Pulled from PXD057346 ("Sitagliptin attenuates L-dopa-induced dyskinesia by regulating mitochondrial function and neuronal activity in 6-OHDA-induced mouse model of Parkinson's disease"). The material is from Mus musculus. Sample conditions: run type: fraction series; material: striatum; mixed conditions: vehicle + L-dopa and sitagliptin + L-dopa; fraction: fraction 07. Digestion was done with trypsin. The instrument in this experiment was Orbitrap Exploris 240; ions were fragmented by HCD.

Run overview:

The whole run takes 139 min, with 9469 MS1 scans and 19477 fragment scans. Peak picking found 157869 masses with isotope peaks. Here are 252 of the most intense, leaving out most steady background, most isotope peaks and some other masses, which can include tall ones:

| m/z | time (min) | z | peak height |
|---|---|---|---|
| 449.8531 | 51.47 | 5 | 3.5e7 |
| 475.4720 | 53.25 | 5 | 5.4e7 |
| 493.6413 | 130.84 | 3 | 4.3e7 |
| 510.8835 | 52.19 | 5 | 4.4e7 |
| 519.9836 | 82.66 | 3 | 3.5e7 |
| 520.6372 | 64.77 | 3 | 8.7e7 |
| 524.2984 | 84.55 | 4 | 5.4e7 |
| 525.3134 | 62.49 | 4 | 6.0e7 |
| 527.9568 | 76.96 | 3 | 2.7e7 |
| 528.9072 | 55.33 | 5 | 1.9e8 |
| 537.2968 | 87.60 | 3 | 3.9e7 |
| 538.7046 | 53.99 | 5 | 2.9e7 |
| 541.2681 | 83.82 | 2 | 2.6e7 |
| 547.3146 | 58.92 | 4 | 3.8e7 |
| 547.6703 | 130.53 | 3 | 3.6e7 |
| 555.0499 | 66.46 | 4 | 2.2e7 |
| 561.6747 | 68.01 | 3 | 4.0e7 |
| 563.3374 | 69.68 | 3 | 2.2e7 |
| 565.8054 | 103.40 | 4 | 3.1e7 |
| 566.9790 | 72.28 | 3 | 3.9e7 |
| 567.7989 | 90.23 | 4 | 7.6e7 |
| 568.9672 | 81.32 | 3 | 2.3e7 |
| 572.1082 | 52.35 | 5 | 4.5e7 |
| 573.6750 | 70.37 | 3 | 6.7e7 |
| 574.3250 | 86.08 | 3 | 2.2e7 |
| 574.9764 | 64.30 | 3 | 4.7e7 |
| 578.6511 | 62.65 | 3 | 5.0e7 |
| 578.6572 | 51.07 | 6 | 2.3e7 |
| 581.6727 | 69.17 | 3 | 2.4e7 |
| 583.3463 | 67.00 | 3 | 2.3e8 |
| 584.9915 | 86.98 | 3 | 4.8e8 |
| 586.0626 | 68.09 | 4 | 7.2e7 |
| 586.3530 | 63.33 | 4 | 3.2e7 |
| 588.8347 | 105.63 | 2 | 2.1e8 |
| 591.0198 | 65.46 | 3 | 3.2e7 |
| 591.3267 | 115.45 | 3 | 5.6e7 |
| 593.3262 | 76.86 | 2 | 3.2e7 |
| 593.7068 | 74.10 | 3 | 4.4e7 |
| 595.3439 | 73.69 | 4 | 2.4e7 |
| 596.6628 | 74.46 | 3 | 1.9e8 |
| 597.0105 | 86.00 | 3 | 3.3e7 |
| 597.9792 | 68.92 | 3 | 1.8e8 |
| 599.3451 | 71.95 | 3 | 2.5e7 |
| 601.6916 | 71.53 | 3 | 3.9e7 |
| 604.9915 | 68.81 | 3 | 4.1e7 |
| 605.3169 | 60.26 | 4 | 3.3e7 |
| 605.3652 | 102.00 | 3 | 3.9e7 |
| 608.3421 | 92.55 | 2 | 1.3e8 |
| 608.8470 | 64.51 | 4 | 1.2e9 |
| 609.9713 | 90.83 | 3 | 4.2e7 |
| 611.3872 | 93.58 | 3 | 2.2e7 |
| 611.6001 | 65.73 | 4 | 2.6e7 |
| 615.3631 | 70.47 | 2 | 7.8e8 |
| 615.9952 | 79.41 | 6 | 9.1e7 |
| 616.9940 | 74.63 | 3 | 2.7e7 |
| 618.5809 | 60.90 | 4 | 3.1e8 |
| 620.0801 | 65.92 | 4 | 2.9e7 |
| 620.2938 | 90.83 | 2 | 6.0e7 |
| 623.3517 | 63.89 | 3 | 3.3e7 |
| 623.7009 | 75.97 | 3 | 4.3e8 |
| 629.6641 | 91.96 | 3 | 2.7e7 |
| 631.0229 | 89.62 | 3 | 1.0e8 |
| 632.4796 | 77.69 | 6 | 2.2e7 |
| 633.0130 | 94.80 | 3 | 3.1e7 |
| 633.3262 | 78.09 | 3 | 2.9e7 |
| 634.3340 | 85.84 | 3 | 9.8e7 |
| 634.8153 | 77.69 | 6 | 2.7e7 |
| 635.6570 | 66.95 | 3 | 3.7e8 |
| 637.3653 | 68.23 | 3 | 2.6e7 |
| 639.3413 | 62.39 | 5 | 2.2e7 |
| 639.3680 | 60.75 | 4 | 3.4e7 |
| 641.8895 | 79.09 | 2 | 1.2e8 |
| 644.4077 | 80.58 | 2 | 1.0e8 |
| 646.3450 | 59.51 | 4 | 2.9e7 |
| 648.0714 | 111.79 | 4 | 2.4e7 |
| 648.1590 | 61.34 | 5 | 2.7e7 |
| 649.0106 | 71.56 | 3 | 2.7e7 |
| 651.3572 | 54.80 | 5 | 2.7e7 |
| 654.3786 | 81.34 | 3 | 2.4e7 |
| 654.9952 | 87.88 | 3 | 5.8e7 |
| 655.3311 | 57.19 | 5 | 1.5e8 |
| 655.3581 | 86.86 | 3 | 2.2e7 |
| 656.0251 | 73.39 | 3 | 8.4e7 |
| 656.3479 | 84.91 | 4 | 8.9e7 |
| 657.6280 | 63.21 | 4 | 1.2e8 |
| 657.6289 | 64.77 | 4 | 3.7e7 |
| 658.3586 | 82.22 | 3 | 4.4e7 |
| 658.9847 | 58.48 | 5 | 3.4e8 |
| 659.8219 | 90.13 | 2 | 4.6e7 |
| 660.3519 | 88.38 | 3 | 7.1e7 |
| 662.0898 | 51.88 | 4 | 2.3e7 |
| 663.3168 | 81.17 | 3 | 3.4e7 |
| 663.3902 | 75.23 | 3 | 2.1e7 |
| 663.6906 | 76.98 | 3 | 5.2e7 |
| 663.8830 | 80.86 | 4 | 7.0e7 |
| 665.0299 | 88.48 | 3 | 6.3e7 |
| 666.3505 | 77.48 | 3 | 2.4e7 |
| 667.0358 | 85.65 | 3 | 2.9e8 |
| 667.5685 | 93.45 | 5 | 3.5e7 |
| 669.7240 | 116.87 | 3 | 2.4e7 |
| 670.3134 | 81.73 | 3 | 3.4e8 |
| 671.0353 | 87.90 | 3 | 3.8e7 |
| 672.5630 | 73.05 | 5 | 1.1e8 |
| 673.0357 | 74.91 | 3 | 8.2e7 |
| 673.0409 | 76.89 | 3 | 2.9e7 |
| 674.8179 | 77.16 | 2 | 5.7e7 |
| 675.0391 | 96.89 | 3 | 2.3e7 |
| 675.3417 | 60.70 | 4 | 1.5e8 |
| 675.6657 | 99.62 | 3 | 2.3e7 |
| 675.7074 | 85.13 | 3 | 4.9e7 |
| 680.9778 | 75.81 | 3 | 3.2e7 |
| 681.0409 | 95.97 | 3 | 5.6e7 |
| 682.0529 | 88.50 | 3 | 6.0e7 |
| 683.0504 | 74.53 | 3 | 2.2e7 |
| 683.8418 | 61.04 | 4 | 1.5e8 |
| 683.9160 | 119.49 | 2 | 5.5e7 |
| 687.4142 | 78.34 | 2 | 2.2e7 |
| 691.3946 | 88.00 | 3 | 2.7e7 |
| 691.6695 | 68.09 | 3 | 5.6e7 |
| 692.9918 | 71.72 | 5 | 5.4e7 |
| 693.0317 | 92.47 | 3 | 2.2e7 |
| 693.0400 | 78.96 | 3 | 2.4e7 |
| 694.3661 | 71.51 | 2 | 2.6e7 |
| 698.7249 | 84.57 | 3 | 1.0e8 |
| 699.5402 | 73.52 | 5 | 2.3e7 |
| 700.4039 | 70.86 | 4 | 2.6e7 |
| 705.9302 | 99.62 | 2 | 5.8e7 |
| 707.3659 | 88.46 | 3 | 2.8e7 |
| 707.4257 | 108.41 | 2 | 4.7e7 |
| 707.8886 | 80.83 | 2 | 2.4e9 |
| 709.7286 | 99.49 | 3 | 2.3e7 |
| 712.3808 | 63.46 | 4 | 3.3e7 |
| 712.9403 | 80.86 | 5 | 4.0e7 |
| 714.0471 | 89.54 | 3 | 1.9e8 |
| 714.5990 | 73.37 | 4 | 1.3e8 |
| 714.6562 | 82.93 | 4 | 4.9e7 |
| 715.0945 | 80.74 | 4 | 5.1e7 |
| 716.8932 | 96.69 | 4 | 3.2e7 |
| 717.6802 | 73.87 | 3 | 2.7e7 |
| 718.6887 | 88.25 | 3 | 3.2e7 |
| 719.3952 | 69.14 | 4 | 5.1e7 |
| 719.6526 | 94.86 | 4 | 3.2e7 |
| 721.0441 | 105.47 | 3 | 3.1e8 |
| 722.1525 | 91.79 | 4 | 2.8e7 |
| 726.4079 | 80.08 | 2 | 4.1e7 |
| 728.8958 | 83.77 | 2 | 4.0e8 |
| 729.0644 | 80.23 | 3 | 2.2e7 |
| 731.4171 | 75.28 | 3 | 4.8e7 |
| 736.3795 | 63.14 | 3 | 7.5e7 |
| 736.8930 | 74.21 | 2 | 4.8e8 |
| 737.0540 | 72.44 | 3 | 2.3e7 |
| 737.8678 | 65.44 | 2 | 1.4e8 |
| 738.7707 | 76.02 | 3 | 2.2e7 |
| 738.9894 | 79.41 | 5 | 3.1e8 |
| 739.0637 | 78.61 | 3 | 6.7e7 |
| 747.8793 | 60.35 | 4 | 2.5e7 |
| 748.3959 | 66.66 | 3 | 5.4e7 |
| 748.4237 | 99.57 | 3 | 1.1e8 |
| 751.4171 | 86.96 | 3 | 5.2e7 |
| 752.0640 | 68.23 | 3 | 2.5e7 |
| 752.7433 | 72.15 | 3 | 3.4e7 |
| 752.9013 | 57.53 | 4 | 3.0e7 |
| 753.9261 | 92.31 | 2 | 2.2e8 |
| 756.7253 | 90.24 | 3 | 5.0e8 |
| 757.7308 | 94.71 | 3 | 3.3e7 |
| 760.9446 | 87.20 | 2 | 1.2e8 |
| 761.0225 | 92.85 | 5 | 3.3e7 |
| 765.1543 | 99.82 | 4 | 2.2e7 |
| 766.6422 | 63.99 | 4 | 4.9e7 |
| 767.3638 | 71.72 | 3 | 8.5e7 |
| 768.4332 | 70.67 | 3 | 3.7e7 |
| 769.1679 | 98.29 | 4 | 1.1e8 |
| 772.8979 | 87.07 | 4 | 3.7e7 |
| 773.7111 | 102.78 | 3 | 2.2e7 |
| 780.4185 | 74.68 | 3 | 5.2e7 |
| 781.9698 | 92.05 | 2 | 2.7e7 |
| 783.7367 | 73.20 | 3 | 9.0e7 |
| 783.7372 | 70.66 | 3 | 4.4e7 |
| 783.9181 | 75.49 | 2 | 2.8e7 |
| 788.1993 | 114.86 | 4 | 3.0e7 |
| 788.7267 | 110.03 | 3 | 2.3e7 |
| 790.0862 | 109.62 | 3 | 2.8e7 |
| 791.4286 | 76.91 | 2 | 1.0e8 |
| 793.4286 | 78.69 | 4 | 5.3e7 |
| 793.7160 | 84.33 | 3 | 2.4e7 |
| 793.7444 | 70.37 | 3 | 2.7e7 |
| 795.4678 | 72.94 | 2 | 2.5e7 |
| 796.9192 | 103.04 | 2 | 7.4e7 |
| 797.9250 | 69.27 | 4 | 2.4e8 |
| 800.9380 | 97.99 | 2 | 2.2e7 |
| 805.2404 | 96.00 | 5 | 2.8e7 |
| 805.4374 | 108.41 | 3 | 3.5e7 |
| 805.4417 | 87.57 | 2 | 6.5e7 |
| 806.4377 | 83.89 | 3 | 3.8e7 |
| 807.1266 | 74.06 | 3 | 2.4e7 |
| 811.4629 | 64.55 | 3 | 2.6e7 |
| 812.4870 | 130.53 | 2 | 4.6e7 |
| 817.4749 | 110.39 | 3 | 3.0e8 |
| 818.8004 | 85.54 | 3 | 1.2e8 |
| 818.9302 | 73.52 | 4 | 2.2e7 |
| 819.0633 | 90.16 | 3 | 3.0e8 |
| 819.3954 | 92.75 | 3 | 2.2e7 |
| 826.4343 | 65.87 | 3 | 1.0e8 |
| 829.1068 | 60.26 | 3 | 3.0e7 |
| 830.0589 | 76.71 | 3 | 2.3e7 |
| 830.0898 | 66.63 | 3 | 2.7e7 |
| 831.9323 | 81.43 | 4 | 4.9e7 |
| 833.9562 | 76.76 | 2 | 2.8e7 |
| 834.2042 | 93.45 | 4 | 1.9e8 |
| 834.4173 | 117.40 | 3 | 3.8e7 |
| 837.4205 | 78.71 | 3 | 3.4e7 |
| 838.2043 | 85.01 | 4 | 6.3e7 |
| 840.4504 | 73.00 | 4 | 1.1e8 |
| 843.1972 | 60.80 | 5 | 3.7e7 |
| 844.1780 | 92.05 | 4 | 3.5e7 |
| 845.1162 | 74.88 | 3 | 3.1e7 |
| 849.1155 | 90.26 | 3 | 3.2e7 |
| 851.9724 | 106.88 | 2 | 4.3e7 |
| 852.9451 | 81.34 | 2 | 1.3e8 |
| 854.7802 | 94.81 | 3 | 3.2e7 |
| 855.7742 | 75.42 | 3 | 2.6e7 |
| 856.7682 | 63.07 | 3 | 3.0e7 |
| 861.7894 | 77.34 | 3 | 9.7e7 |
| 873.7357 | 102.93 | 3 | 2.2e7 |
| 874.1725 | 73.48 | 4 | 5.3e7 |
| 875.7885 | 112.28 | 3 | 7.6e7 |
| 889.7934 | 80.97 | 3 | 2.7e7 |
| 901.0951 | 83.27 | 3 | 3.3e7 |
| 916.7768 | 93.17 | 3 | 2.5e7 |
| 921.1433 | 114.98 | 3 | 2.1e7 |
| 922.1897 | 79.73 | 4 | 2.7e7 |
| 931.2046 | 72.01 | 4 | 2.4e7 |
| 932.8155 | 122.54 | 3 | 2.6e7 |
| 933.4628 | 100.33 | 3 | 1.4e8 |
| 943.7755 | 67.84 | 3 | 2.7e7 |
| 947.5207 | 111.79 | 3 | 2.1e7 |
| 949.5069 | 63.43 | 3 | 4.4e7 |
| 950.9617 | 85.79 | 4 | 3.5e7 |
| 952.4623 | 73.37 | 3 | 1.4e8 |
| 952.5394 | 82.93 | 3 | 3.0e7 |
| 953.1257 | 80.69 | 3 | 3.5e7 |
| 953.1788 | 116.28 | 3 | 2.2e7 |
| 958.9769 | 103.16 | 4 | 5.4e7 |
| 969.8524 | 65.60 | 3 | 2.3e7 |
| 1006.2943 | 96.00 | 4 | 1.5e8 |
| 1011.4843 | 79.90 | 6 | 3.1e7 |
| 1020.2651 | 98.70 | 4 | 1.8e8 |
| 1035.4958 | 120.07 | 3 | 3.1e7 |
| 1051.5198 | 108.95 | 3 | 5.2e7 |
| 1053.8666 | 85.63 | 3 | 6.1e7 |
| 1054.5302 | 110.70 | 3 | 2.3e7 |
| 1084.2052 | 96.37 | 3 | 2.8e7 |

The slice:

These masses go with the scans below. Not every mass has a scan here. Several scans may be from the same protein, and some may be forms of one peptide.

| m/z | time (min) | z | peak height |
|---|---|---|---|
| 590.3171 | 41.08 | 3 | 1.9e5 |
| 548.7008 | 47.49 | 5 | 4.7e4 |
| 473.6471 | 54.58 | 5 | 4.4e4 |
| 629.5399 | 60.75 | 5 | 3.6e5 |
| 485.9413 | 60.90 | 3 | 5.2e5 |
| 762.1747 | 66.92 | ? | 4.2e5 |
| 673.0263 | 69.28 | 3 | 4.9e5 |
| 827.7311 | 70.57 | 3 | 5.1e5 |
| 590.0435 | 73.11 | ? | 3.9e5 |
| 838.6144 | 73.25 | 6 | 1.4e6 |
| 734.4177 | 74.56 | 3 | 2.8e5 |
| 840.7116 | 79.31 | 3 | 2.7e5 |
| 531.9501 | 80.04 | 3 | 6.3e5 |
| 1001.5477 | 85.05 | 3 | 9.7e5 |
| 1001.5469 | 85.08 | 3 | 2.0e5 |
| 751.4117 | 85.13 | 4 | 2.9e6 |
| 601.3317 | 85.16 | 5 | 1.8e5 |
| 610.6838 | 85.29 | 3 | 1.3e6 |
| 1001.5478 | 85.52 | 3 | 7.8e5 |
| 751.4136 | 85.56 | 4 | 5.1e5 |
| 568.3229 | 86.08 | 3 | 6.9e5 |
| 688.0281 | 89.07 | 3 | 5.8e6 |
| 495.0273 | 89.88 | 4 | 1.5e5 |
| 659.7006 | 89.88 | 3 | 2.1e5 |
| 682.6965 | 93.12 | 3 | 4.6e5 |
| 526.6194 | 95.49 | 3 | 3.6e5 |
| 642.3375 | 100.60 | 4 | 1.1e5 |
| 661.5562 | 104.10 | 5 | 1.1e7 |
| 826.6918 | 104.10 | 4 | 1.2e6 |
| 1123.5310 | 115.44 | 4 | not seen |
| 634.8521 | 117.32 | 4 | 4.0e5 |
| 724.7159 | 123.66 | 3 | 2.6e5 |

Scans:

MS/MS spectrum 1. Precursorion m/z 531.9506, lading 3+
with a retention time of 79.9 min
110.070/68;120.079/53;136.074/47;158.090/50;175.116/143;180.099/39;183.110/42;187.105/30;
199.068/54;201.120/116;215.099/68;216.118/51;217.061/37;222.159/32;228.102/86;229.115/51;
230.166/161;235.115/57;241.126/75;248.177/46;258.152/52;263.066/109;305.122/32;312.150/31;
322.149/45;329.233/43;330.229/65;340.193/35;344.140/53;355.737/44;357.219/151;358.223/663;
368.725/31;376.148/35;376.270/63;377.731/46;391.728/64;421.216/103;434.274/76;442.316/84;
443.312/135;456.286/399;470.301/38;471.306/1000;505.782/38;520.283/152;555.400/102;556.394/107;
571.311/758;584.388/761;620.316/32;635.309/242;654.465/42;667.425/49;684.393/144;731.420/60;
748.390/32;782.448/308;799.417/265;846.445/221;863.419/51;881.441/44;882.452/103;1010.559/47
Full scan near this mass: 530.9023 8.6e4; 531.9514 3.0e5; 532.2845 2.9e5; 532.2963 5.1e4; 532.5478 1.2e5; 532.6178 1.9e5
Suggested sequence: (+229.16)-QLLM(+15.99)DLDVVM(+15.99)R
Probability correct: 0.99
Close rivals: none found
Source protein: Dual specificity mitogen-activated protein kinase kinase 4 (Map2k4, P47809)
Labelled peaks: 158.09 y1-NH3, 175.12 y1, 187.11 internal DV-CO, 201.12 internal DL-CO, 215.10 internal DV, 229.12 internal DL, 230.17 whole tag, 258.15 y2-CH4SO, 263.07 internal M(+15.99)D, 305.12 y2-NH3, 322.15 y2, 330.23 a1, 344.14 internal DLD, 357.22 y3-CH4SO, 358.22 b1, 376.15 internal LM(+15.99)D, 421.22 y3, 443.31 a2, 456.29 y4-CH4SO, 471.31 b2, 520.28 y4, 556.39 a3, 571.31 y5-CH4SO, 584.39 b3, 635.31 y5, 667.43 b4-CH4SO, 684.39 y6-CH4SO, 731.42 b4, 748.39 y6, 782.45 b5-CH4SO, 799.42 y7-CH4SO, 846.45 b5, 863.42 y7, 1010.56 b7-CH4SO

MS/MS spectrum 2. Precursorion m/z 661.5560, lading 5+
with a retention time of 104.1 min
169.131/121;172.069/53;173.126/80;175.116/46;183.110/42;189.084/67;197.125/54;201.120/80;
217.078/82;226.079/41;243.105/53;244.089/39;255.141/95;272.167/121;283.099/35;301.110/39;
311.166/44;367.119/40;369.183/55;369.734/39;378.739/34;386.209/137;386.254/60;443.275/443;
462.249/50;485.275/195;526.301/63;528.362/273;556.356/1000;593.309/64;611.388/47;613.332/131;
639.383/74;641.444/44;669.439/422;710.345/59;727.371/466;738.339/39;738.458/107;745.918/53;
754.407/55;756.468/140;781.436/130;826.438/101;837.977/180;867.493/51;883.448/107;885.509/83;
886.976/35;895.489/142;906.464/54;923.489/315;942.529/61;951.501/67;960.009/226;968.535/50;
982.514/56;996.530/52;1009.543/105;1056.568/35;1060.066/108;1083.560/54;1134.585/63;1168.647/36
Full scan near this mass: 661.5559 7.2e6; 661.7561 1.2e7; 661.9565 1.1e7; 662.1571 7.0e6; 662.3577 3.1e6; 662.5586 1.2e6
Suggested sequence: (+229.16)-GVGIISEGNETVEDIAARLNIPVNQVNPR
Probability correct: 0.99
Close rivals: none found
Source protein: Sodium/potassium-transporting ATPase subunit alpha-1 (Atp1a1, Q8VDN2)
Labelled peaks: 169.13 internal PV-CO, 172.07 internal GN, 173.13 internal IS-CO, 175.12 y1, 183.11 internal IS-H2O, 189.08 internal SE-CO, 197.13 internal PV, 201.12 internal IS, 217.08 internal SE, 226.08 internal NE-H2O, 243.11 internal NQ, 244.09 internal NE, 255.14 y2-NH3, 272.17 y2, 283.10 internal EGN-H2O, 301.11 internal EGN, 311.17 internal PVN, 369.18 y3-NH3, 386.21 y3, 386.25 b2, 443.28 b3, 462.25 y8++, 485.28 y4, 528.36 a4, 556.36 b4, 613.33 y5, 641.44 a5, 669.44 b5, 710.35 y6-NH3, 727.37 y6, 738.46 b6-H2O, 745.92 y13++, 756.47 b6, 781.44 y14++, 826.44 y7, 837.98 y15++, 867.49 b7-H2O, 885.51 b7, 886.98 y16-NH3++, 895.49 y16++, 906.46 y8-NH3, 923.49 y8, 942.53 b8, 951.50 y17-NH3++, 960.01 y17++, 1009.54 y18++, 1056.57 b9, 1060.07 y19++, 1134.59 b20++

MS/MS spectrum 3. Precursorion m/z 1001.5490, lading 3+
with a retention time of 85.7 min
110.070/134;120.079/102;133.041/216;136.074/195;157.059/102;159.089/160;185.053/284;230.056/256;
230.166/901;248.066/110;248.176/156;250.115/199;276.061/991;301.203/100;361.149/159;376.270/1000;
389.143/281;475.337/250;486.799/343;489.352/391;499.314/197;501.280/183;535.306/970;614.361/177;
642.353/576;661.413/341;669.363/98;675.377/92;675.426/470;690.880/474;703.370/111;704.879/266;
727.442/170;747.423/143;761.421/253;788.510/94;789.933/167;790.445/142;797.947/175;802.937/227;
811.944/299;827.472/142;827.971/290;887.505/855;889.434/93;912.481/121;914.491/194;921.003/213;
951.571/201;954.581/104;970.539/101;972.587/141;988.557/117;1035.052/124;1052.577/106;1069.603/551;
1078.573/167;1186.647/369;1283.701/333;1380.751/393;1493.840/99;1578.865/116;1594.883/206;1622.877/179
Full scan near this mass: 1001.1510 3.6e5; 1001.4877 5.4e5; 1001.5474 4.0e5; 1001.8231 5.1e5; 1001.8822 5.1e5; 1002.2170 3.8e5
Suggested sequence: (+229.16)-AAEILARDGPNALTPPPTTPEWVK(+229.16)
Probability correct: 0.99
Close rivals: none found
Source protein: Sodium/potassium-transporting ATPase subunit alpha-1 (Atp1a1, Q8VDN2)
Labelled peaks: 159.09 W immonium, 230.17 whole tag, 301.20 b1, 376.27 y1, 475.34 y2, 501.28 b3, 535.31 b8++, 614.36 b4, 642.35 y9++, 661.41 y3, 669.36 b11++, 690.88 y10++, 704.88 b12++, 727.44 b5, 761.42 b13++, 797.95 y12++, 802.94 b14-H2O++, 811.94 b14++, 887.51 y5, 954.58 b7, 970.54 y6-H2O, 988.56 y6, 1052.58 b8-NH3, 1069.60 b8, 1186.65 y8, 1283.70 y9, 1380.75 y10, 1594.88 y12, 1622.88 b14

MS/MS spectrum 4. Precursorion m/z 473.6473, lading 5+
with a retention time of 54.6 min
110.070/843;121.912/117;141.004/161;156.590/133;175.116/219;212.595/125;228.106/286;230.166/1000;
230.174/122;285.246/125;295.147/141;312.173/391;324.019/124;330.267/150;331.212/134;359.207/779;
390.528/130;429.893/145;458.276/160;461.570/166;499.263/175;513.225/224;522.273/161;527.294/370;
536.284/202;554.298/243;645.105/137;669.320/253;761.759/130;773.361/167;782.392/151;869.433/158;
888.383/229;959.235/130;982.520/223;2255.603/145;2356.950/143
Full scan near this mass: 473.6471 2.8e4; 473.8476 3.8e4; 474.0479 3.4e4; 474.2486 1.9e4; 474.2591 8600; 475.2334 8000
Suggested sequence: (+229.16)-EVS(-18.01)MDDHK(+229.16)LSLDELHR
Probability correct: 0.50
Close rivals: (+229.16)-EVSMD(-18.01)DHK(+229.16)LSLDELHR (prob. 0.30); (+229.16)-EVSMDD(-18.01)HK(+229.16)LSLDELHR (prob. 0.10)
Source protein: Sodium/potassium-transporting ATPase subunit alpha-1 (Atp1a1, Q8VDN2)
Labelled peaks (top candidate): 110.07 H immonium, 156.59 y2++, 175.12 y1, 230.17 whole tag, 295.15 y2-NH3, 312.17 y2, 331.21 a1, 359.21 b1, 458.28 b2, 461.57 b8+++, 499.26 b9+++, 513.23 b7++, 527.29 b3, 536.28 y4-H2O, 554.30 y4, 669.32 y5, 773.36 b5, 869.43 y7, 888.38 b6, 982.52 y8

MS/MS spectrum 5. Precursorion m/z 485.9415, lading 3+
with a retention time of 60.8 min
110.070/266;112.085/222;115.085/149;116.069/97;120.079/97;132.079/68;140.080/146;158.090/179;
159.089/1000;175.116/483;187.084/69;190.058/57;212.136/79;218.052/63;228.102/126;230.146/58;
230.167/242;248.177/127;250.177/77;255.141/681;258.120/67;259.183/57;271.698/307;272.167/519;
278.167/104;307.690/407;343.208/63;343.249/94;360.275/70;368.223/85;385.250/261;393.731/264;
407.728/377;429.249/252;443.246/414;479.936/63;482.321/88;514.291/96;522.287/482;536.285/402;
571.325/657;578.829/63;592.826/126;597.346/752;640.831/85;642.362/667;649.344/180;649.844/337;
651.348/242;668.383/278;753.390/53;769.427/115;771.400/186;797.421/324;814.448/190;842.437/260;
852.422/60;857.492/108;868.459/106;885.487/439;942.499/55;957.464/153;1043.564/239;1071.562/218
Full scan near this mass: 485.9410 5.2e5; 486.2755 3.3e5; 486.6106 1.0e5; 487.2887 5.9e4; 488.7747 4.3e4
Suggested sequence: (+229.16)-LRDAEAWLPR
Probability correct: 0.99
Close rivals: none found
Source protein: Methyl-CpG-binding domain protein 1 (Mbd1, Q9Z2E2)
Labelled peaks: 112.09 R-NH3 immonium, 158.09 y1-NH3, 159.09 W immonium, 175.12 y1, 230.17 whole tag, 250.18 b2++, 255.14 y2-NH3, 258.12 internal AW, 272.17 y2, 307.69 b3++, 343.21 b4++, 343.25 b1, 368.22 y3-NH3, 385.25 y3, 407.73 b5++, 443.25 b6++, 479.94 precursor-H2O+++, 482.32 b2-NH3, 536.29 b7++, 571.33 y4, 592.83 b8++, 597.35 b3-NH3, 642.36 y5, 668.38 b4-NH3, 753.39 y6-H2O, 771.40 y6, 797.42 b5-NH3, 814.45 b5, 842.44 y7, 857.49 a6, 868.46 b6-NH3, 885.49 b6, 957.46 y8, 1043.56 a7, 1071.56 b7

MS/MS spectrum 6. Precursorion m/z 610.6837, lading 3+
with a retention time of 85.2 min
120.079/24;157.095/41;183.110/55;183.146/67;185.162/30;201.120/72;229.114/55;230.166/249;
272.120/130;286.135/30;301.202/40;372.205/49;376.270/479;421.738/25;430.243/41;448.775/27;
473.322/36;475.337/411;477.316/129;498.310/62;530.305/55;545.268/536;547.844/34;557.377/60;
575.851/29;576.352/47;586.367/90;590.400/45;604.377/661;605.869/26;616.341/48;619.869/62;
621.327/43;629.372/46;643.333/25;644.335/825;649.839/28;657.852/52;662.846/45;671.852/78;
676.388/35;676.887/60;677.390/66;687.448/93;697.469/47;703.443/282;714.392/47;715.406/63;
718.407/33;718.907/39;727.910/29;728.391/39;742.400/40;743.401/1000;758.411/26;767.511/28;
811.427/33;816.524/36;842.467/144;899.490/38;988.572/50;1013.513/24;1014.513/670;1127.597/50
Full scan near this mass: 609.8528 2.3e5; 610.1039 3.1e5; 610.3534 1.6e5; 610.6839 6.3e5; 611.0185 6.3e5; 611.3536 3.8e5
Suggested sequence: (+229.16)-AEDVVVGDLVEVK(+229.16)
Probability correct: 0.99
Close rivals: none found
Source protein: Sodium/potassium-transporting ATPase subunit alpha-1 (Atp1a1, Q8VDN2)
Labelled peaks: 157.10 internal VG, 201.12 internal DL-CO, 229.11 internal DL, 230.17 whole tag, 272.12 internal VGD, 286.14 internal GDL, 301.20 b1, 376.27 y1, 430.24 b2, 475.34 y2, 545.27 b3, 586.37 y3-H2O, 604.38 y3, 616.34 a4, 644.34 b4, 703.44 y4, 715.41 a5, 743.40 b5, 816.52 y5, 842.47 b6, 899.49 b7, 988.57 y7, 1014.51 b8, 1127.60 b9

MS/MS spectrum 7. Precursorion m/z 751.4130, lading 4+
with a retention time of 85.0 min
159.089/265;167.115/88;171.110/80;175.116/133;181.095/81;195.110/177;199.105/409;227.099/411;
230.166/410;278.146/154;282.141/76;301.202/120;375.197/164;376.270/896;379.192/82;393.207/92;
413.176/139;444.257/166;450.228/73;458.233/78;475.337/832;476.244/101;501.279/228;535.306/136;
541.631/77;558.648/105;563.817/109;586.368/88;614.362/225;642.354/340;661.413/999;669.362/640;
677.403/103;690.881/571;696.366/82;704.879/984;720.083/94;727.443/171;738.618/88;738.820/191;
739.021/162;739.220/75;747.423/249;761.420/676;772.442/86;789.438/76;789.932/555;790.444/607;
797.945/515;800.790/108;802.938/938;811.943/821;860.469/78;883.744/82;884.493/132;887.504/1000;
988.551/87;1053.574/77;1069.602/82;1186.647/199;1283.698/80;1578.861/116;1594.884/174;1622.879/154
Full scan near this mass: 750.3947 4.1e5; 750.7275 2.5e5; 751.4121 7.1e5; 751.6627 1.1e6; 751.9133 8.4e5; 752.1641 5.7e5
The same neutral mass as scan 3, in a different charge state. Recurring here: that scan's y5, y6, y8, y9, y9++, y10++, y12 and y12++.
Suggested sequence: (+229.16)-AAEILARDGPNALTPPPTTPEWVK(+229.16)
Probability correct: 0.99
Close rivals: none found
Source protein: Sodium/potassium-transporting ATPase subunit alpha-1 (Atp1a1, Q8VDN2)
Labelled peaks: 159.09 W immonium, 167.12 internal PP-CO, 171.11 internal TP-CO, 181.10 internal TP-H2O, 195.11 internal PP, 199.11 internal TP, 227.10 internal PE, 230.17 whole tag, 301.20 b1, 376.27 y1, 393.21 internal TPPP, 413.18 internal PEW, 444.26 y5++, 475.34 y2, 501.28 b3, 535.31 b8++, 563.82 b9++, 586.37 a4, 614.36 b4, 642.35 y9++, 661.41 y3, 669.36 b11++, 690.88 y10++, 696.37 b12-NH3++, 704.88 b12++, 727.44 b5, 761.42 b13++, 772.44 y4-H2O, 797.95 y12++, 802.94 b14-H2O++, 811.94 b14++, 860.47 b15++, 887.50 y5, 988.55 y6, 1069.60 b8, 1186.65 y8, 1283.70 y9, 1594.88 y12, 1622.88 b14

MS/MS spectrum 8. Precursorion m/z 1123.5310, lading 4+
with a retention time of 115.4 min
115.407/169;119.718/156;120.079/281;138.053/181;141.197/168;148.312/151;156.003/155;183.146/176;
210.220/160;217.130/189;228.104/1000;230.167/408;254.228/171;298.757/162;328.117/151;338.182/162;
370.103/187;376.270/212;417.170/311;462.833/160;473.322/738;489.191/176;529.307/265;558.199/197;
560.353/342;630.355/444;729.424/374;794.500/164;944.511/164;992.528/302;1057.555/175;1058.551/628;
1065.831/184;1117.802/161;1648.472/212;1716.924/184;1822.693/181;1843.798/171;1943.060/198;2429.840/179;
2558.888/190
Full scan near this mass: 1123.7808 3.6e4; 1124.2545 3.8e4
Suggested sequence: (+229.16)-DLATVNTNPFDEPDVTELNPFGDPDSEEPITETTSPK(+229.16) as its M+1 isotope
Probability correct: 0.50
Close rivals: (+229.16)-DLATVNTNPFDEPDVTELN(+0.98)PFGDPDSEEPITETTSPK(+229.16) (prob. 0.10)
Source protein: EH domain-binding protein 1 (Ehbp1, Q69ZW3), if the peptide is right
Labelled peaks (top candidate): 120.08 F immonium, 230.17 whole tag, 376.27 y1, 417.17 internal PFGD, 473.32 y2, 489.19 internal PFDE, 529.31 b3, 558.20 internal PDSEE, 560.35 y3, 630.36 b4, 729.42 b5, 944.51 b7, 992.53 y7, 1058.55 b8

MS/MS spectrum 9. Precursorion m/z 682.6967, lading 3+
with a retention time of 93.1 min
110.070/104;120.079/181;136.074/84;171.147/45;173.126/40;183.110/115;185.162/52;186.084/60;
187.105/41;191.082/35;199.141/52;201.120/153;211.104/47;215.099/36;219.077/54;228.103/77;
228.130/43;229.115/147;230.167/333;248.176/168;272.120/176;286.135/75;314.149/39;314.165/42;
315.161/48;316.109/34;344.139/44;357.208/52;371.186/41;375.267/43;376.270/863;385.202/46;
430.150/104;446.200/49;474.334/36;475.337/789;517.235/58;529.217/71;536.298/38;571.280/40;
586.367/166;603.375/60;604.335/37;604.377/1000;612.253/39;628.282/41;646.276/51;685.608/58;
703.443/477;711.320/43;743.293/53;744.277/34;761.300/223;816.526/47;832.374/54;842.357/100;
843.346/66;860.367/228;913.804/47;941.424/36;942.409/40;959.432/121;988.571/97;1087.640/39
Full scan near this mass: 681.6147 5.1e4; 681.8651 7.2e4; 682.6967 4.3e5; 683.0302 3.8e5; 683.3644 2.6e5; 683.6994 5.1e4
Compared with scan 6, the neutral mass is about 216.04 Da heavier. The peaks in common include scan 6's y1, y2, y3, y4, y5 and y7. Moved by the same mass: scan 6's b1 to 517.24 (b5 here), b2 to 646.28 (b6 here), b3 to 761.30 (b7 here), b4 to 860.37 (b8 here), b5 to 959.43 (b9 here).
Suggested sequence: MSINAEDVVVGDLVEVK(+229.16)
Probability correct: 0.99
Close rivals: none found
Source protein: Sodium/potassium-transporting ATPase subunit alpha-1 (Atp1a1, Q8VDN2)
Labelled peaks: 171.15 internal VV-CO, 173.13 internal SI-CO, 183.11 internal SI-H2O, 186.08 internal NA, 187.11 internal DV-CO, 191.08 a2, 199.14 internal VV, 201.12 internal SI, 215.10 internal DV, 219.08 b2, 228.13 internal IN, 229.12 internal DL, 230.17 whole tag, 272.12 internal VGD, 286.14 internal GDL, 314.15 b3-H2O, 314.17 internal DVV, 315.16 internal SIN, 316.11 internal AED, 344.14 internal EDV, 371.19 internal VVGD, 376.27 y1, 385.20 internal VGDL, 430.15 internal NAED, 446.20 b4, 475.34 y2, 517.24 b5, 586.37 y3-H2O, 604.38 y3, 646.28 b6, 703.44 y4, 743.29 b7-H2O, 744.28 b7-NH3, 761.30 b7, 816.53 y5, 832.37 a8, 842.36 b8-H2O, 843.35 b8-NH3, 860.37 b8, 941.42 b9-H2O, 942.41 b9-NH3, 959.43 b9, 988.57 y7, 1087.64 y8

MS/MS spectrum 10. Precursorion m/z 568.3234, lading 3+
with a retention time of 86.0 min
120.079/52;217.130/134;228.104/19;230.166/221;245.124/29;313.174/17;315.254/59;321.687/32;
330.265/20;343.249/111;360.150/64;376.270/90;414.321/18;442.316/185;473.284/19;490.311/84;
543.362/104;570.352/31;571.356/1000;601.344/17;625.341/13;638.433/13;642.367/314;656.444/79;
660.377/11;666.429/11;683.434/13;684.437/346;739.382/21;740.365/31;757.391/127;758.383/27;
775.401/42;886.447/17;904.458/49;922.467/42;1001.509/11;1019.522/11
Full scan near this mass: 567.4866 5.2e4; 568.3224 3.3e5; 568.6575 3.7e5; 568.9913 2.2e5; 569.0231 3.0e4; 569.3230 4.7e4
Suggested sequence: (+229.16)-IVEIPFN(-17.03)STNK(+229.16)
Probability correct: 0.75
Close rivals: none found
Source protein: Sodium/potassium-transporting ATPase subunit alpha-1 (Atp1a1, Q8VDN2), if the peptide is right
Labelled peaks: 120.08 F immonium, 217.13 internal PF-CO, 230.17 whole tag, 245.12 internal PF, 315.25 a1, 343.25 b1, 376.27 y1, 414.32 a2, 442.32 b2, 473.28 y2-NH3, 490.31 y2, 543.36 a3, 571.36 b3, 656.44 a4, 660.38 y4-H2O, 666.43 b4-H2O, 684.44 b4, 757.39 y5-H2O, 758.38 y5-NH3, 775.40 y5, 904.46 y6-H2O, 922.47 y6, 1001.51 y7-H2O, 1019.52 y7

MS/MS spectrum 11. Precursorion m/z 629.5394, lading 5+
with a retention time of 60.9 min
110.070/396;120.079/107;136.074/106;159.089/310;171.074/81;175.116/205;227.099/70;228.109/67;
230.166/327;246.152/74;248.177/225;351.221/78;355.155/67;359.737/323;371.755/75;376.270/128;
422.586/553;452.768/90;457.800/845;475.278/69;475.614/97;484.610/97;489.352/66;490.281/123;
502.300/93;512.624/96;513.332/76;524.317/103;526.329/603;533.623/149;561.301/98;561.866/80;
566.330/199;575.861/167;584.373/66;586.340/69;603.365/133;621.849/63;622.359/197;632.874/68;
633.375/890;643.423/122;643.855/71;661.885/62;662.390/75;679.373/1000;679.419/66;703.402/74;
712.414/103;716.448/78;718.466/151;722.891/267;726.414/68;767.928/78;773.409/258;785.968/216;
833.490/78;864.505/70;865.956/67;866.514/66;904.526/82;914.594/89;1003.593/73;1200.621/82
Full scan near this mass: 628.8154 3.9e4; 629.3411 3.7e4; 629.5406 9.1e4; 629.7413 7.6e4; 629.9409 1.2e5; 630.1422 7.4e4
Suggested sequence: (+229.16)-K(+229.16)IVDHVDWM(+15.99)TSPEQVADSVK(+229.16)R
Probability correct: 0.99
Close rivals: none found
Source protein: Sorting nexin-13 (Snx13, Q6PHS6)
Labelled peaks: 110.07 H immonium, 159.09 W immonium, 175.12 y1, 227.10 internal PE, 230.17 whole tag, 351.22 b5+++, 355.16 internal PEQ, 359.74 y4++, 422.59 b7+++, 452.77 y6++, 457.80 b4++, 484.61 b8+++, 502.30 y7++, 526.33 b5++, 533.62 b9+++, 566.33 y8++, 575.86 b6++, 621.85 y9-H2O++, 633.38 b7++, 679.37 y10++, 718.47 y4, 722.89 y11++, 726.41 b8++, 773.41 y12++, 833.49 y5, 904.53 y6, 914.59 b4, 1003.59 y7

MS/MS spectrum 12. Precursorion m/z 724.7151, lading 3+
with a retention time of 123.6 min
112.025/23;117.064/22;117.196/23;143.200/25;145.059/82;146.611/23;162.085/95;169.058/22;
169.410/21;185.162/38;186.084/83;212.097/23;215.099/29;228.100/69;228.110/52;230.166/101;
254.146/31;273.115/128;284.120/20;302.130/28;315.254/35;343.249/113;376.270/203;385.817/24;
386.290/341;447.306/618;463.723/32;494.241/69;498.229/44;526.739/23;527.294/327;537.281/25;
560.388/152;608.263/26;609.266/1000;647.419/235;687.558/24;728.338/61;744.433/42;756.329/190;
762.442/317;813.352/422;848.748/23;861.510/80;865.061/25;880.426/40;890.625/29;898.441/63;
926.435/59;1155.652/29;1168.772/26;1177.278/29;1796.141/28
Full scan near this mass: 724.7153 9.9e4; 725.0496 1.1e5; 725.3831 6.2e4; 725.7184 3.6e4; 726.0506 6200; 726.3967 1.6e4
Suggested sequence: (+229.16)-LC(+47.98)DFGISGQLVDSIAK(+229.16)
Probability correct: 0.90
Close rivals: none found
Source protein: Dual specificity mitogen-activated protein kinase kinase 4 (Map2k4, P47809)
Labelled peaks: 117.06 internal SG-CO, 145.06 internal SG, 186.08 internal GQ, 215.10 internal VD, 230.17 whole tag, 273.12 internal SGQ, 284.12 internal VDS-H2O, 302.13 internal VDS, 315.25 a1, 343.25 b1, 376.27 y1, 447.31 y2, 494.24 b2, 560.39 y3, 609.27 b3, 647.42 y4, 728.34 a4, 744.43 y5-H2O, 756.33 b4, 762.44 y5, 813.35 b5, 861.51 y6, 898.44 a6, 926.44 b6

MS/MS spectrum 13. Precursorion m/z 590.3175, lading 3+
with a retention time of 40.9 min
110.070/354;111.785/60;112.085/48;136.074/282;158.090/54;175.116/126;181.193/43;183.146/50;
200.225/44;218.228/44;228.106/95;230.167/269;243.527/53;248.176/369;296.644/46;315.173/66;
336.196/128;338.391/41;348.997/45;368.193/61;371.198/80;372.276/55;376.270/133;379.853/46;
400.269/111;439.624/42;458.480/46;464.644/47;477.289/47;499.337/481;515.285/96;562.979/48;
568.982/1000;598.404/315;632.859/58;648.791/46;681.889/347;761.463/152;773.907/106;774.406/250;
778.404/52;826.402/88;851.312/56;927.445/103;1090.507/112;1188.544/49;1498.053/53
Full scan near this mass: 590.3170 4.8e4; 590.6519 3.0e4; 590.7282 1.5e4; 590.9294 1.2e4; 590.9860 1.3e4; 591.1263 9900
Suggested sequence: (+229.16)-GIVVYTGDRTVM(+15.99)GR
Probability correct: 0.90
Close rivals: none found
Source protein: Sodium/potassium-transporting ATPase subunit alpha-1 (Atp1a1, Q8VDN2)
Labelled peaks: 112.09 R-NH3 immonium, 136.07 Y immonium, 158.09 y1-NH3, 175.12 y1, 230.17 whole tag, 315.17 y3-CH4SO, 336.20 y6-CH4SO++, 368.19 y6++, 372.28 a2, 400.27 b2, 499.34 b3, 515.29 y5-CH4SO, 568.98 precursor-CH4SO+++, 598.40 b4, 761.46 b5

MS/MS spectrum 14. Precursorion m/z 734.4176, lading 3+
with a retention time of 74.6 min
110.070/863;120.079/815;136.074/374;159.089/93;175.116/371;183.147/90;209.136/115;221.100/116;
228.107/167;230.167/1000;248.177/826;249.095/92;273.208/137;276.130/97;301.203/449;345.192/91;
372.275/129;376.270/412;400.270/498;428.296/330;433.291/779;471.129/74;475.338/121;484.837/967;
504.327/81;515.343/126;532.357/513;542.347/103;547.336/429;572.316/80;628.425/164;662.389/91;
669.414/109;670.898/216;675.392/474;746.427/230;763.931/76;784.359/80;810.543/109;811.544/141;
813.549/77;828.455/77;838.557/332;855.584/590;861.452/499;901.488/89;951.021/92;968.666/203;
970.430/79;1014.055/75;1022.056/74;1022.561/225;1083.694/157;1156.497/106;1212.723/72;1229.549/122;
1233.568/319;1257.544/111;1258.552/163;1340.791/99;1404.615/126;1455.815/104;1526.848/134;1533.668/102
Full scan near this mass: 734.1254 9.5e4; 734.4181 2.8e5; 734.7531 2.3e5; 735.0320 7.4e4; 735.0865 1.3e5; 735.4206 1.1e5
Suggested sequence: (+229.16)-AVFQAN(+0.98)QEN(+0.98)LPILK(+229.16)R
Probability correct: 0.99
Close rivals: none found
Source protein: Sodium/potassium-transporting ATPase subunit alpha-1 (Atp1a1, Q8VDN2)
Labelled peaks: 120.08 F immonium, 175.12 y1, 230.17 whole tag, 273.21 a1, 276.13 internal FQ, 301.20 b1, 372.28 a2, 400.27 b2, 428.30 y5++, 484.84 y6++, 515.34 y2-NH3, 542.35 y7++, 547.34 b3, 628.43 y3-NH3, 662.39 y9-NH3++, 670.90 y9++, 675.39 b4, 746.43 b5, 763.93 y11++, 838.56 y5-NH3, 855.58 y5, 861.45 b6, 901.49 y13++, 951.02 y14++, 968.67 y6, 1083.69 y7, 1212.72 y8, 1233.57 b9, 1340.79 y9, 1455.82 y10, 1526.85 y11

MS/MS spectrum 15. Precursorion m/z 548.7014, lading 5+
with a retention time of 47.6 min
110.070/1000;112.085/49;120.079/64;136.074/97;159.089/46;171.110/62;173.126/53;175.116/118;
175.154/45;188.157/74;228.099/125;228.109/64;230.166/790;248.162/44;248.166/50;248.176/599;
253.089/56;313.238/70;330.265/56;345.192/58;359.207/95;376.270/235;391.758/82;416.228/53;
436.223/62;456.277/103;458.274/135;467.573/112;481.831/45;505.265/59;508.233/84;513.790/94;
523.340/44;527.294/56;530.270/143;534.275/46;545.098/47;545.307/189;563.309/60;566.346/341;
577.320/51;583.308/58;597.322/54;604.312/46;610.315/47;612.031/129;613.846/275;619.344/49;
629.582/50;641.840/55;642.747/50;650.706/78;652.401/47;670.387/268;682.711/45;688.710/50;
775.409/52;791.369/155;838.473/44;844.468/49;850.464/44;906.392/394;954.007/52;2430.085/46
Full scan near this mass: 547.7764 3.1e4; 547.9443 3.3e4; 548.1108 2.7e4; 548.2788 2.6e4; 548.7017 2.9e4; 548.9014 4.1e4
Suggested sequence: (+229.16)-EVSMDDHK(+229.16)LSLDELHRK(+229.16)
Probability correct: 0.99
Close rivals: none found
Source protein: Sodium/potassium-transporting ATPase subunit alpha-1 (Atp1a1, Q8VDN2)
Labelled peaks: 110.07 H immonium, 112.09 R-NH3 immonium, 230.17 whole tag, 253.09 internal DH, 359.21 b1, 376.27 y1, 391.76 y4++, 456.28 y5++, 458.27 b2, 467.57 b8+++, 505.27 b9+++, 513.79 y6++, 527.29 b3-H2O, 534.28 b10+++, 545.10 precursor-H2O^5, 545.31 b3, 566.35 y10+++, 610.32 b12+++, 612.03 y11+++, 613.85 y8++, 652.40 y3-NH3, 670.39 y9++, 688.71 y13+++, 791.37 b5, 906.39 b6

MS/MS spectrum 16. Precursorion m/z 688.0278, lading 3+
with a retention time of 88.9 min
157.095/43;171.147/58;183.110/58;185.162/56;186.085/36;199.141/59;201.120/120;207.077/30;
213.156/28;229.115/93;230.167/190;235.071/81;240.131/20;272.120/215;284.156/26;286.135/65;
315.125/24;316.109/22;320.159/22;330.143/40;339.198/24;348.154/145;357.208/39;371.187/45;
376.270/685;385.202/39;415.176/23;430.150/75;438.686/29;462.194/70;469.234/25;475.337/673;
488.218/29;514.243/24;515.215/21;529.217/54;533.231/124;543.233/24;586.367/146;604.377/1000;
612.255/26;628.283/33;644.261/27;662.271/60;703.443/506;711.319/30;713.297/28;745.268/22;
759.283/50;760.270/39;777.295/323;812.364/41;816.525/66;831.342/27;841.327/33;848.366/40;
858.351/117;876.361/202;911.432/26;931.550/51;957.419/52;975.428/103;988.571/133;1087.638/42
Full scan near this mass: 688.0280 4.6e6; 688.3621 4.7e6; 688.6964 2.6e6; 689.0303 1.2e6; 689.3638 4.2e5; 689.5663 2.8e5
Compared with scan 9, the neutral mass is about 15.99 Da heavier. The peaks in common include scan 9's y1, y2, y3, y4, y5, y7 and y8. Shifted by that mass: scan 9's b2 to 235.07, b4 to 462.19, b5 to 533.23, b6 to 662.27, b7 to 777.30.
Suggested sequence: M(+15.99)SINAEDVVVGDLVEVK(+229.16)
Probability correct: 0.99
Close rivals: none found
Source protein: Sodium/potassium-transporting ATPase subunit alpha-1 (Atp1a1, Q8VDN2)
Labelled peaks: 157.10 internal VG, 171.15 internal VV-CO, 183.11 internal SI-H2O, 185.16 internal LV-CO, 186.09 internal NA, 199.14 internal VV, 201.12 internal SI, 207.08 a2, 213.16 internal LV, 229.12 internal DL, 230.17 whole tag, 235.07 b2, 272.12 internal VGD, 284.16 b3-CH4SO, 286.14 internal GDL, 315.13 internal NAE, 316.11 internal AED, 320.16 a3, 330.14 b3-H2O, 348.15 b3, 371.19 internal VVGD, 376.27 y1, 385.20 internal VGDL, 415.18 internal AEDV, 430.15 internal NAED, 462.19 b4, 469.23 b5-CH4SO, 475.34 y2, 515.22 b5-H2O, 533.23 b5, 586.37 y3-H2O, 604.38 y3, 644.26 b6-H2O, 662.27 b6, 703.44 y4, 713.30 b7-CH4SO, 759.28 b7-H2O, 760.27 b7-NH3, 777.30 b7, 812.36 b8-CH4SO, 816.53 y5, 848.37 a8, 858.35 b8-H2O, 876.36 b8, 911.43 b9-CH4SO, 931.55 y6, 957.42 b9-H2O, 975.43 b9, 988.57 y7, 1087.64 y8

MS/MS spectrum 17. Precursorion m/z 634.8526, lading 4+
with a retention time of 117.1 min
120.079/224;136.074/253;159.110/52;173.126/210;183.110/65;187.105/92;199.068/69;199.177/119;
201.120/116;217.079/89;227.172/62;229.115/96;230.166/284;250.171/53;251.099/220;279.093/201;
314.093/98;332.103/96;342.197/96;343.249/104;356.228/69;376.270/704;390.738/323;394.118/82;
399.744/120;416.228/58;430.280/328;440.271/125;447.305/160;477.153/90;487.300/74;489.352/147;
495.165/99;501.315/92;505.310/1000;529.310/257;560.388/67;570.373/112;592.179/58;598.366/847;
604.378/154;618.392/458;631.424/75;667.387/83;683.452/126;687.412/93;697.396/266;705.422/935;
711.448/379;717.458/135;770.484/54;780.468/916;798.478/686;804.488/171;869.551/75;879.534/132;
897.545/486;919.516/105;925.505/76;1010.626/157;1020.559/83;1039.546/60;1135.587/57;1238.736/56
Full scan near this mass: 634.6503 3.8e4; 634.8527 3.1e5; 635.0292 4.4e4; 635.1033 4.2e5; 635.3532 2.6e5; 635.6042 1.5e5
Suggested sequence: (+229.16)-LSPALSVILDYDTDVSLEK(+229.16)
Probability correct: 0.99
Close rivals: none found
Source protein: D(1A) dopamine receptor (Drd1, Q61616)
Labelled peaks: 136.07 Y immonium, 159.11 internal SV-CO, 173.13 internal LS-CO, 183.11 internal LS-H2O, 187.11 internal SV, 199.07 internal DT-H2O, 199.18 internal IL-CO, 201.12 internal LS, 217.08 internal DT, 227.17 internal IL, 229.12 internal LD, 230.17 whole tag, 251.10 internal DY-CO, 279.09 internal DY, 314.09 internal DTD-H2O, 332.10 internal DTD, 342.20 internal ILD, 343.25 b1, 376.27 y1, 394.12 internal DYD, 430.28 b2, 487.30 y2-H2O, 495.17 internal DYDT, 505.31 y2, 570.37 a4, 598.37 b4, 618.39 y3, 683.45 a5, 687.41 y4-H2O, 705.42 y4, 711.45 b5, 770.48 a6, 780.47 b6-H2O, 798.48 b6, 804.49 y5, 869.55 a7, 879.53 b7-H2O, 897.55 b7, 919.52 y6, 1010.63 b8, 1020.56 y7, 1135.59 y8, 1238.74 b10

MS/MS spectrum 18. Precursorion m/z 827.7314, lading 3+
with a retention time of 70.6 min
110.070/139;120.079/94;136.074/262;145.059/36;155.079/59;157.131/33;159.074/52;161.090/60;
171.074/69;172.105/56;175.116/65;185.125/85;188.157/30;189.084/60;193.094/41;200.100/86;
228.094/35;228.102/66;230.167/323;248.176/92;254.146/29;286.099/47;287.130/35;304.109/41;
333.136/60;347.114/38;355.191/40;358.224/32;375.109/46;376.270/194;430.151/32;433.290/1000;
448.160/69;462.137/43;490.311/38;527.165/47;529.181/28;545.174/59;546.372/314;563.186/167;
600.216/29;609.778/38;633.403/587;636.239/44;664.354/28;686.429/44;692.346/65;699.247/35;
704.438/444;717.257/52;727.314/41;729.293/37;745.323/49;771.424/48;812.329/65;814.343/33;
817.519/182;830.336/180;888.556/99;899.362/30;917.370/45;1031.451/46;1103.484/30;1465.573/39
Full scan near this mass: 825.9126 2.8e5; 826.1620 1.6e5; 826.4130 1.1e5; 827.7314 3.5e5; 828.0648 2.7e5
Suggested sequence: TSGSDDPGLSSSTDSAQALASLGK(+229.16)
Probability correct: 0.99
Close rivals: none found
Source protein: EH domain-binding protein 1 (Ehbp1, Q69ZW3)
Labelled peaks: 145.06 internal SG, 155.08 internal PG, 157.13 internal AL-CO, 159.07 internal SA, 161.09 a2, 171.07 b2-H2O, 172.11 internal AQ-CO, 185.13 internal AL, 189.08 b2, 200.10 internal AQ, 228.09 b3-H2O, 230.17 whole tag, 286.10 internal STD-H2O, 287.13 internal SAQ, 304.11 internal STD, 333.14 b4, 347.11 internal SGSD, 355.19 internal PGLS, 375.11 internal GSDD, 376.27 y1, 430.15 b5-H2O, 433.29 y2, 448.16 b5, 545.17 b6-H2O, 546.37 y3, 563.19 b6, 633.40 y4, 686.43 y5-H2O, 699.25 b8-H2O, 704.44 y5, 717.26 b8, 812.33 b9-H2O, 817.52 y6, 830.34 b9, 888.56 y7, 899.36 b10-H2O, 917.37 b10, 1465.57 b16

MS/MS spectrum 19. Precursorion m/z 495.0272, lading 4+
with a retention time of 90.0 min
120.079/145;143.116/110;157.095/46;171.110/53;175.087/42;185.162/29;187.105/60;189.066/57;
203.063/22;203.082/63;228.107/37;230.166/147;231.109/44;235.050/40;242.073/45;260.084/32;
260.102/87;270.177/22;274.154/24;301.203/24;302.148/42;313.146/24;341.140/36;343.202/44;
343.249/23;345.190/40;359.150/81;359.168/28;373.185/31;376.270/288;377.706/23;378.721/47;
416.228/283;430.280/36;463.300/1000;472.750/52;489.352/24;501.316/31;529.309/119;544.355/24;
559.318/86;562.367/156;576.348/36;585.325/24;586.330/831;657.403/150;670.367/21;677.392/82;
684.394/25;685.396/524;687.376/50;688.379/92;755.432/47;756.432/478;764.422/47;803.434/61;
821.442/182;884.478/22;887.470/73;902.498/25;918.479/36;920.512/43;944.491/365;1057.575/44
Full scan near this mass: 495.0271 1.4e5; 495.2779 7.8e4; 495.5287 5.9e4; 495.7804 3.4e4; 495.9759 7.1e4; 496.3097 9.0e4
Suggested sequence: (+229.16)-ADIGVAMGIVGSDVSK(+229.16)
Probability correct: 0.99
Close rivals: none found
Source protein: Sodium/potassium-transporting ATPase subunit alpha-1 (Atp1a1, Q8VDN2)
Labelled peaks: 143.12 internal IG-CO, 157.10 internal GV, 171.11 internal IG, 175.09 internal AM-CO, 187.11 internal VS, 189.07 internal MG, 203.06 internal SD, 203.08 internal AM, 230.17 whole tag, 242.07 internal GSD-H2O, 260.08 internal GSD, 260.10 internal AMG, 270.18 internal IGV, 301.20 b1, 302.15 internal VAM, 359.15 internal VGSD, 359.17 internal GVAM, 373.19 internal AMGI, 376.27 y1, 416.23 b2, 463.30 y2, 501.32 a3, 529.31 b3, 544.36 y3-H2O, 562.37 y3, 586.33 b4, 657.40 a5, 677.39 y4, 685.40 b5, 687.38 y12-H2O++, 756.43 b6, 764.42 y5, 803.43 y6-H2O, 821.44 y6, 887.47 b7, 902.50 y7-H2O, 920.51 y7, 944.49 b8, 1057.58 b9

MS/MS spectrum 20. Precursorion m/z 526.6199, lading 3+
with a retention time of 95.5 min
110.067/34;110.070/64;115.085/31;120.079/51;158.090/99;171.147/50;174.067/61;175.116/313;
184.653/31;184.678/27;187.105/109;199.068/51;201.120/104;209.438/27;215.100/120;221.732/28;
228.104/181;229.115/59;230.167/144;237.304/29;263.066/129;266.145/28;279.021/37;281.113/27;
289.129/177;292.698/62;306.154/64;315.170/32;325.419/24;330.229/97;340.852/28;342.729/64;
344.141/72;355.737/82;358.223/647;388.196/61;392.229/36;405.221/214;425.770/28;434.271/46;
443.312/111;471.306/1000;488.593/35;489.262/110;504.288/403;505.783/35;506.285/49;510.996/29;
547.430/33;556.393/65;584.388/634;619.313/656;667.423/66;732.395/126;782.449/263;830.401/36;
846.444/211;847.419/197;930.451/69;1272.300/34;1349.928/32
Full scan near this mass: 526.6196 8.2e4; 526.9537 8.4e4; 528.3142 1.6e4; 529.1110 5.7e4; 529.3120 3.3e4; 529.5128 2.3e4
Against scan 1, this peptide measures about 15.99 Da lighter. Shared peaks include that scan's b1, b2, b3, b5 and y1. Moved by the same mass: that scan's y2 to 306.15, y3 to 405.22, y4 to 504.29, y5 to 619.31, y6 to 732.40.
Suggested sequence: (+229.16)-QLLM(+15.99)DLDVVMR
Probability correct: 0.99
Close rivals: none found
Source protein: Dual specificity mitogen-activated protein kinase kinase 4 (Map2k4, P47809)
Labelled peaks: 158.09 y1-NH3, 175.12 y1, 187.11 internal DV-CO, 201.12 internal DL-CO, 215.10 internal DV, 229.12 internal DL, 230.17 whole tag, 263.07 internal M(+15.99)D, 289.13 y2-NH3, 306.15 y2, 330.23 a1, 344.14 internal DLD, 358.22 b1, 388.20 y3-NH3, 405.22 y3, 443.31 a2, 471.31 b2, 504.29 y4, 556.39 a3, 584.39 b3, 619.31 y5, 667.42 b4-CH4SO, 732.40 y6, 782.45 b5-CH4SO, 830.40 y7-NH3, 846.44 b5, 847.42 y7, 930.45 y8-CH4SO

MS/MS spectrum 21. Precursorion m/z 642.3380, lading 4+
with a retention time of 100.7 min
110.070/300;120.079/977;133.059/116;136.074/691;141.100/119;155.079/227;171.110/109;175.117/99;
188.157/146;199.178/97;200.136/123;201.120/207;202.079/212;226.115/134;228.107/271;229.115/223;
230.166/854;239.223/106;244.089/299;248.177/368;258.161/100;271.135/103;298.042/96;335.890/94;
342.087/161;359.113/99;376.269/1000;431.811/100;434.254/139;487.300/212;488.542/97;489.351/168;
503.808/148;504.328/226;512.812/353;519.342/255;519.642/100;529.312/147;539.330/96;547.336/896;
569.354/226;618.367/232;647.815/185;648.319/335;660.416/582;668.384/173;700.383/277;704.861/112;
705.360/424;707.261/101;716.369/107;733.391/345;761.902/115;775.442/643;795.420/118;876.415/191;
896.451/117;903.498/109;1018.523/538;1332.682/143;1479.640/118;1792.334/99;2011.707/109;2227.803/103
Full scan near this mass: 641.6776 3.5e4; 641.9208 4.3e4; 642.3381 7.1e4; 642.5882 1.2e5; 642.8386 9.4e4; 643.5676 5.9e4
Suggested sequence: (+229.16)-FGLLDQDLSNIGPAYDNQK(+229.16)
Probability correct: 0.99
Close rivals: none found
Source protein: Set1/Ash2 histone methyltransferase complex subunit ASH2 (Ash2l, Q91X20)
Labelled peaks: 120.08 F immonium, 136.07 Y immonium, 155.08 internal GP, 171.11 internal GL, 201.12 internal LS, 202.08 internal SN, 226.12 internal GPA, 229.12 internal LD, 230.17 whole tag, 244.09 internal DQ, 359.11 internal DQD, 376.27 y1, 434.25 b2, 487.30 y2-NH3, 504.33 y2, 519.34 a3, 547.34 b3, 618.37 y3, 660.42 b4, 716.37 y4-NH3, 733.39 y4, 775.44 b5, 896.45 y5, 903.50 b6, 1018.52 b7, 1332.68 b10

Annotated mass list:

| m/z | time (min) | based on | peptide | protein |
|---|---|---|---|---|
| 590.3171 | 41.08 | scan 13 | (+229.16)-GIVVYTGDRTVM(+15.99)GR | Atp1a1 |
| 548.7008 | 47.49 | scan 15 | (+229.16)-EVSMDDHK(+229.16)LSLDELHRK(+229.16) | Atp1a1 |
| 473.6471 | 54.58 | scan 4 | (+229.16)-EVS(-18.01)MDDHK(+229.16)LSLDELHR (site uncertain) | Atp1a1 |
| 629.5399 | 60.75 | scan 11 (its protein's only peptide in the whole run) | (+229.16)-K(+229.16)IVDHVDWM(+15.99)TSPEQVADSVK(+229.16)R | Snx13 (rests on one peptide) |
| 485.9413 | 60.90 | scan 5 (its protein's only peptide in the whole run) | (+229.16)-LRDAEAWLPR | Mbd1 (rests on one peptide) |
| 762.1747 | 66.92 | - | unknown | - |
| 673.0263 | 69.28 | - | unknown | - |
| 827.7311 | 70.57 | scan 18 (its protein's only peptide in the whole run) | TSGSDDPGLSSSTDSAQALASLGK(+229.16) | Ehbp1 (rests on one peptide) |
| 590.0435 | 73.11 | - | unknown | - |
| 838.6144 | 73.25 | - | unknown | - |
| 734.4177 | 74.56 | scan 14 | (+229.16)-AVFQAN(+0.98)QEN(+0.98)LPILK(+229.16)R | Atp1a1 |
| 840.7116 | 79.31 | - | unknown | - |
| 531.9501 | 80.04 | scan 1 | (+229.16)-QLLM(+15.99)DLDVVM(+15.99)R | Map2k4 |
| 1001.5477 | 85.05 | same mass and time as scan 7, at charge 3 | (+229.16)-AAEILARDGPNALTPPPTTPEWVK(+229.16) | Atp1a1 |
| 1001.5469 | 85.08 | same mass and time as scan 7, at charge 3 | (+229.16)-AAEILARDGPNALTPPPTTPEWVK(+229.16) | Atp1a1 |
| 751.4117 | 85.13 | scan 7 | (+229.16)-AAEILARDGPNALTPPPTTPEWVK(+229.16) | Atp1a1 |
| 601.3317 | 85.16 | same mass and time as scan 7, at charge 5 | (+229.16)-AAEILARDGPNALTPPPTTPEWVK(+229.16) | Atp1a1 |
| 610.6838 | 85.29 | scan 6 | (+229.16)-AEDVVVGDLVEVK(+229.16) | Atp1a1 |
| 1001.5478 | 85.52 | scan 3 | (+229.16)-AAEILARDGPNALTPPPTTPEWVK(+229.16) | Atp1a1 |
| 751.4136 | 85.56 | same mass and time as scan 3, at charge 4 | (+229.16)-AAEILARDGPNALTPPPTTPEWVK(+229.16) | Atp1a1 |
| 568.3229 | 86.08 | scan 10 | (+229.16)-IVEIPFN(-17.03)STNK(+229.16) (uncertain) | Atp1a1, if the peptide is right |
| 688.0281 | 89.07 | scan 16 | M(+15.99)SINAEDVVVGDLVEVK(+229.16) | Atp1a1 |
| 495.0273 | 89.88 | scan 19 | (+229.16)-ADIGVAMGIVGSDVSK(+229.16) | Atp1a1 |
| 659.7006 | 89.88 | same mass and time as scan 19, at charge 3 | (+229.16)-ADIGVAMGIVGSDVSK(+229.16) | Atp1a1 |
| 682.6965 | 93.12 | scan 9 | MSINAEDVVVGDLVEVK(+229.16) | Atp1a1 |
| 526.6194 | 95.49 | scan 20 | (+229.16)-QLLM(+15.99)DLDVVMR | Map2k4 |
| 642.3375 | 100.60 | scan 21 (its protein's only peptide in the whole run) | (+229.16)-FGLLDQDLSNIGPAYDNQK(+229.16) | Ash2l (rests on one peptide) |
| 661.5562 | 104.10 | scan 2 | (+229.16)-GVGIISEGNETVEDIAARLNIPVNQVNPR | Atp1a1 |
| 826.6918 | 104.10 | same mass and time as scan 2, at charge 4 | (+229.16)-GVGIISEGNETVEDIAARLNIPVNQVNPR | Atp1a1 |
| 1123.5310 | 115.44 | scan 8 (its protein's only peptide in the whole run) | (+229.16)-DLATVNTNPFDEPDVTELNPFGDPDSEEPITETTSPK(+229.16) as its M+1 isotope (only a guess) | Ehbp1, if the peptide is right (rests on one peptide) |
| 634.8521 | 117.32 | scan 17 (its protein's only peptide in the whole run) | (+229.16)-LSPALSVILDYDTDVSLEK(+229.16) | Drd1 (rests on one peptide) |
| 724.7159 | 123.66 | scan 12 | (+229.16)-LC(+47.98)DFGISGQLVDSIAK(+229.16) | Map2k4 |

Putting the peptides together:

- Scans 1, 12 and 20: 2 peptides of Dual specificity mitogen-activated protein kinase kinase 4 (Map2k4, P47809). These scans cover residues 142-152 and 243-258 of its 397 residues.
- Scans 2, 3, 4, 6, 7, 9, 13, 14, 15, 16 and 19: 9 peptides of Sodium/potassium-transporting ATPase subunit alpha-1 (Atp1a1, Q8VDN2). These scans cover residues 38-54, 68-91, 178-194, 256-269, 431-445, 630-658 and 728-743 of its 1023 residues. Scan 10 may belong here too.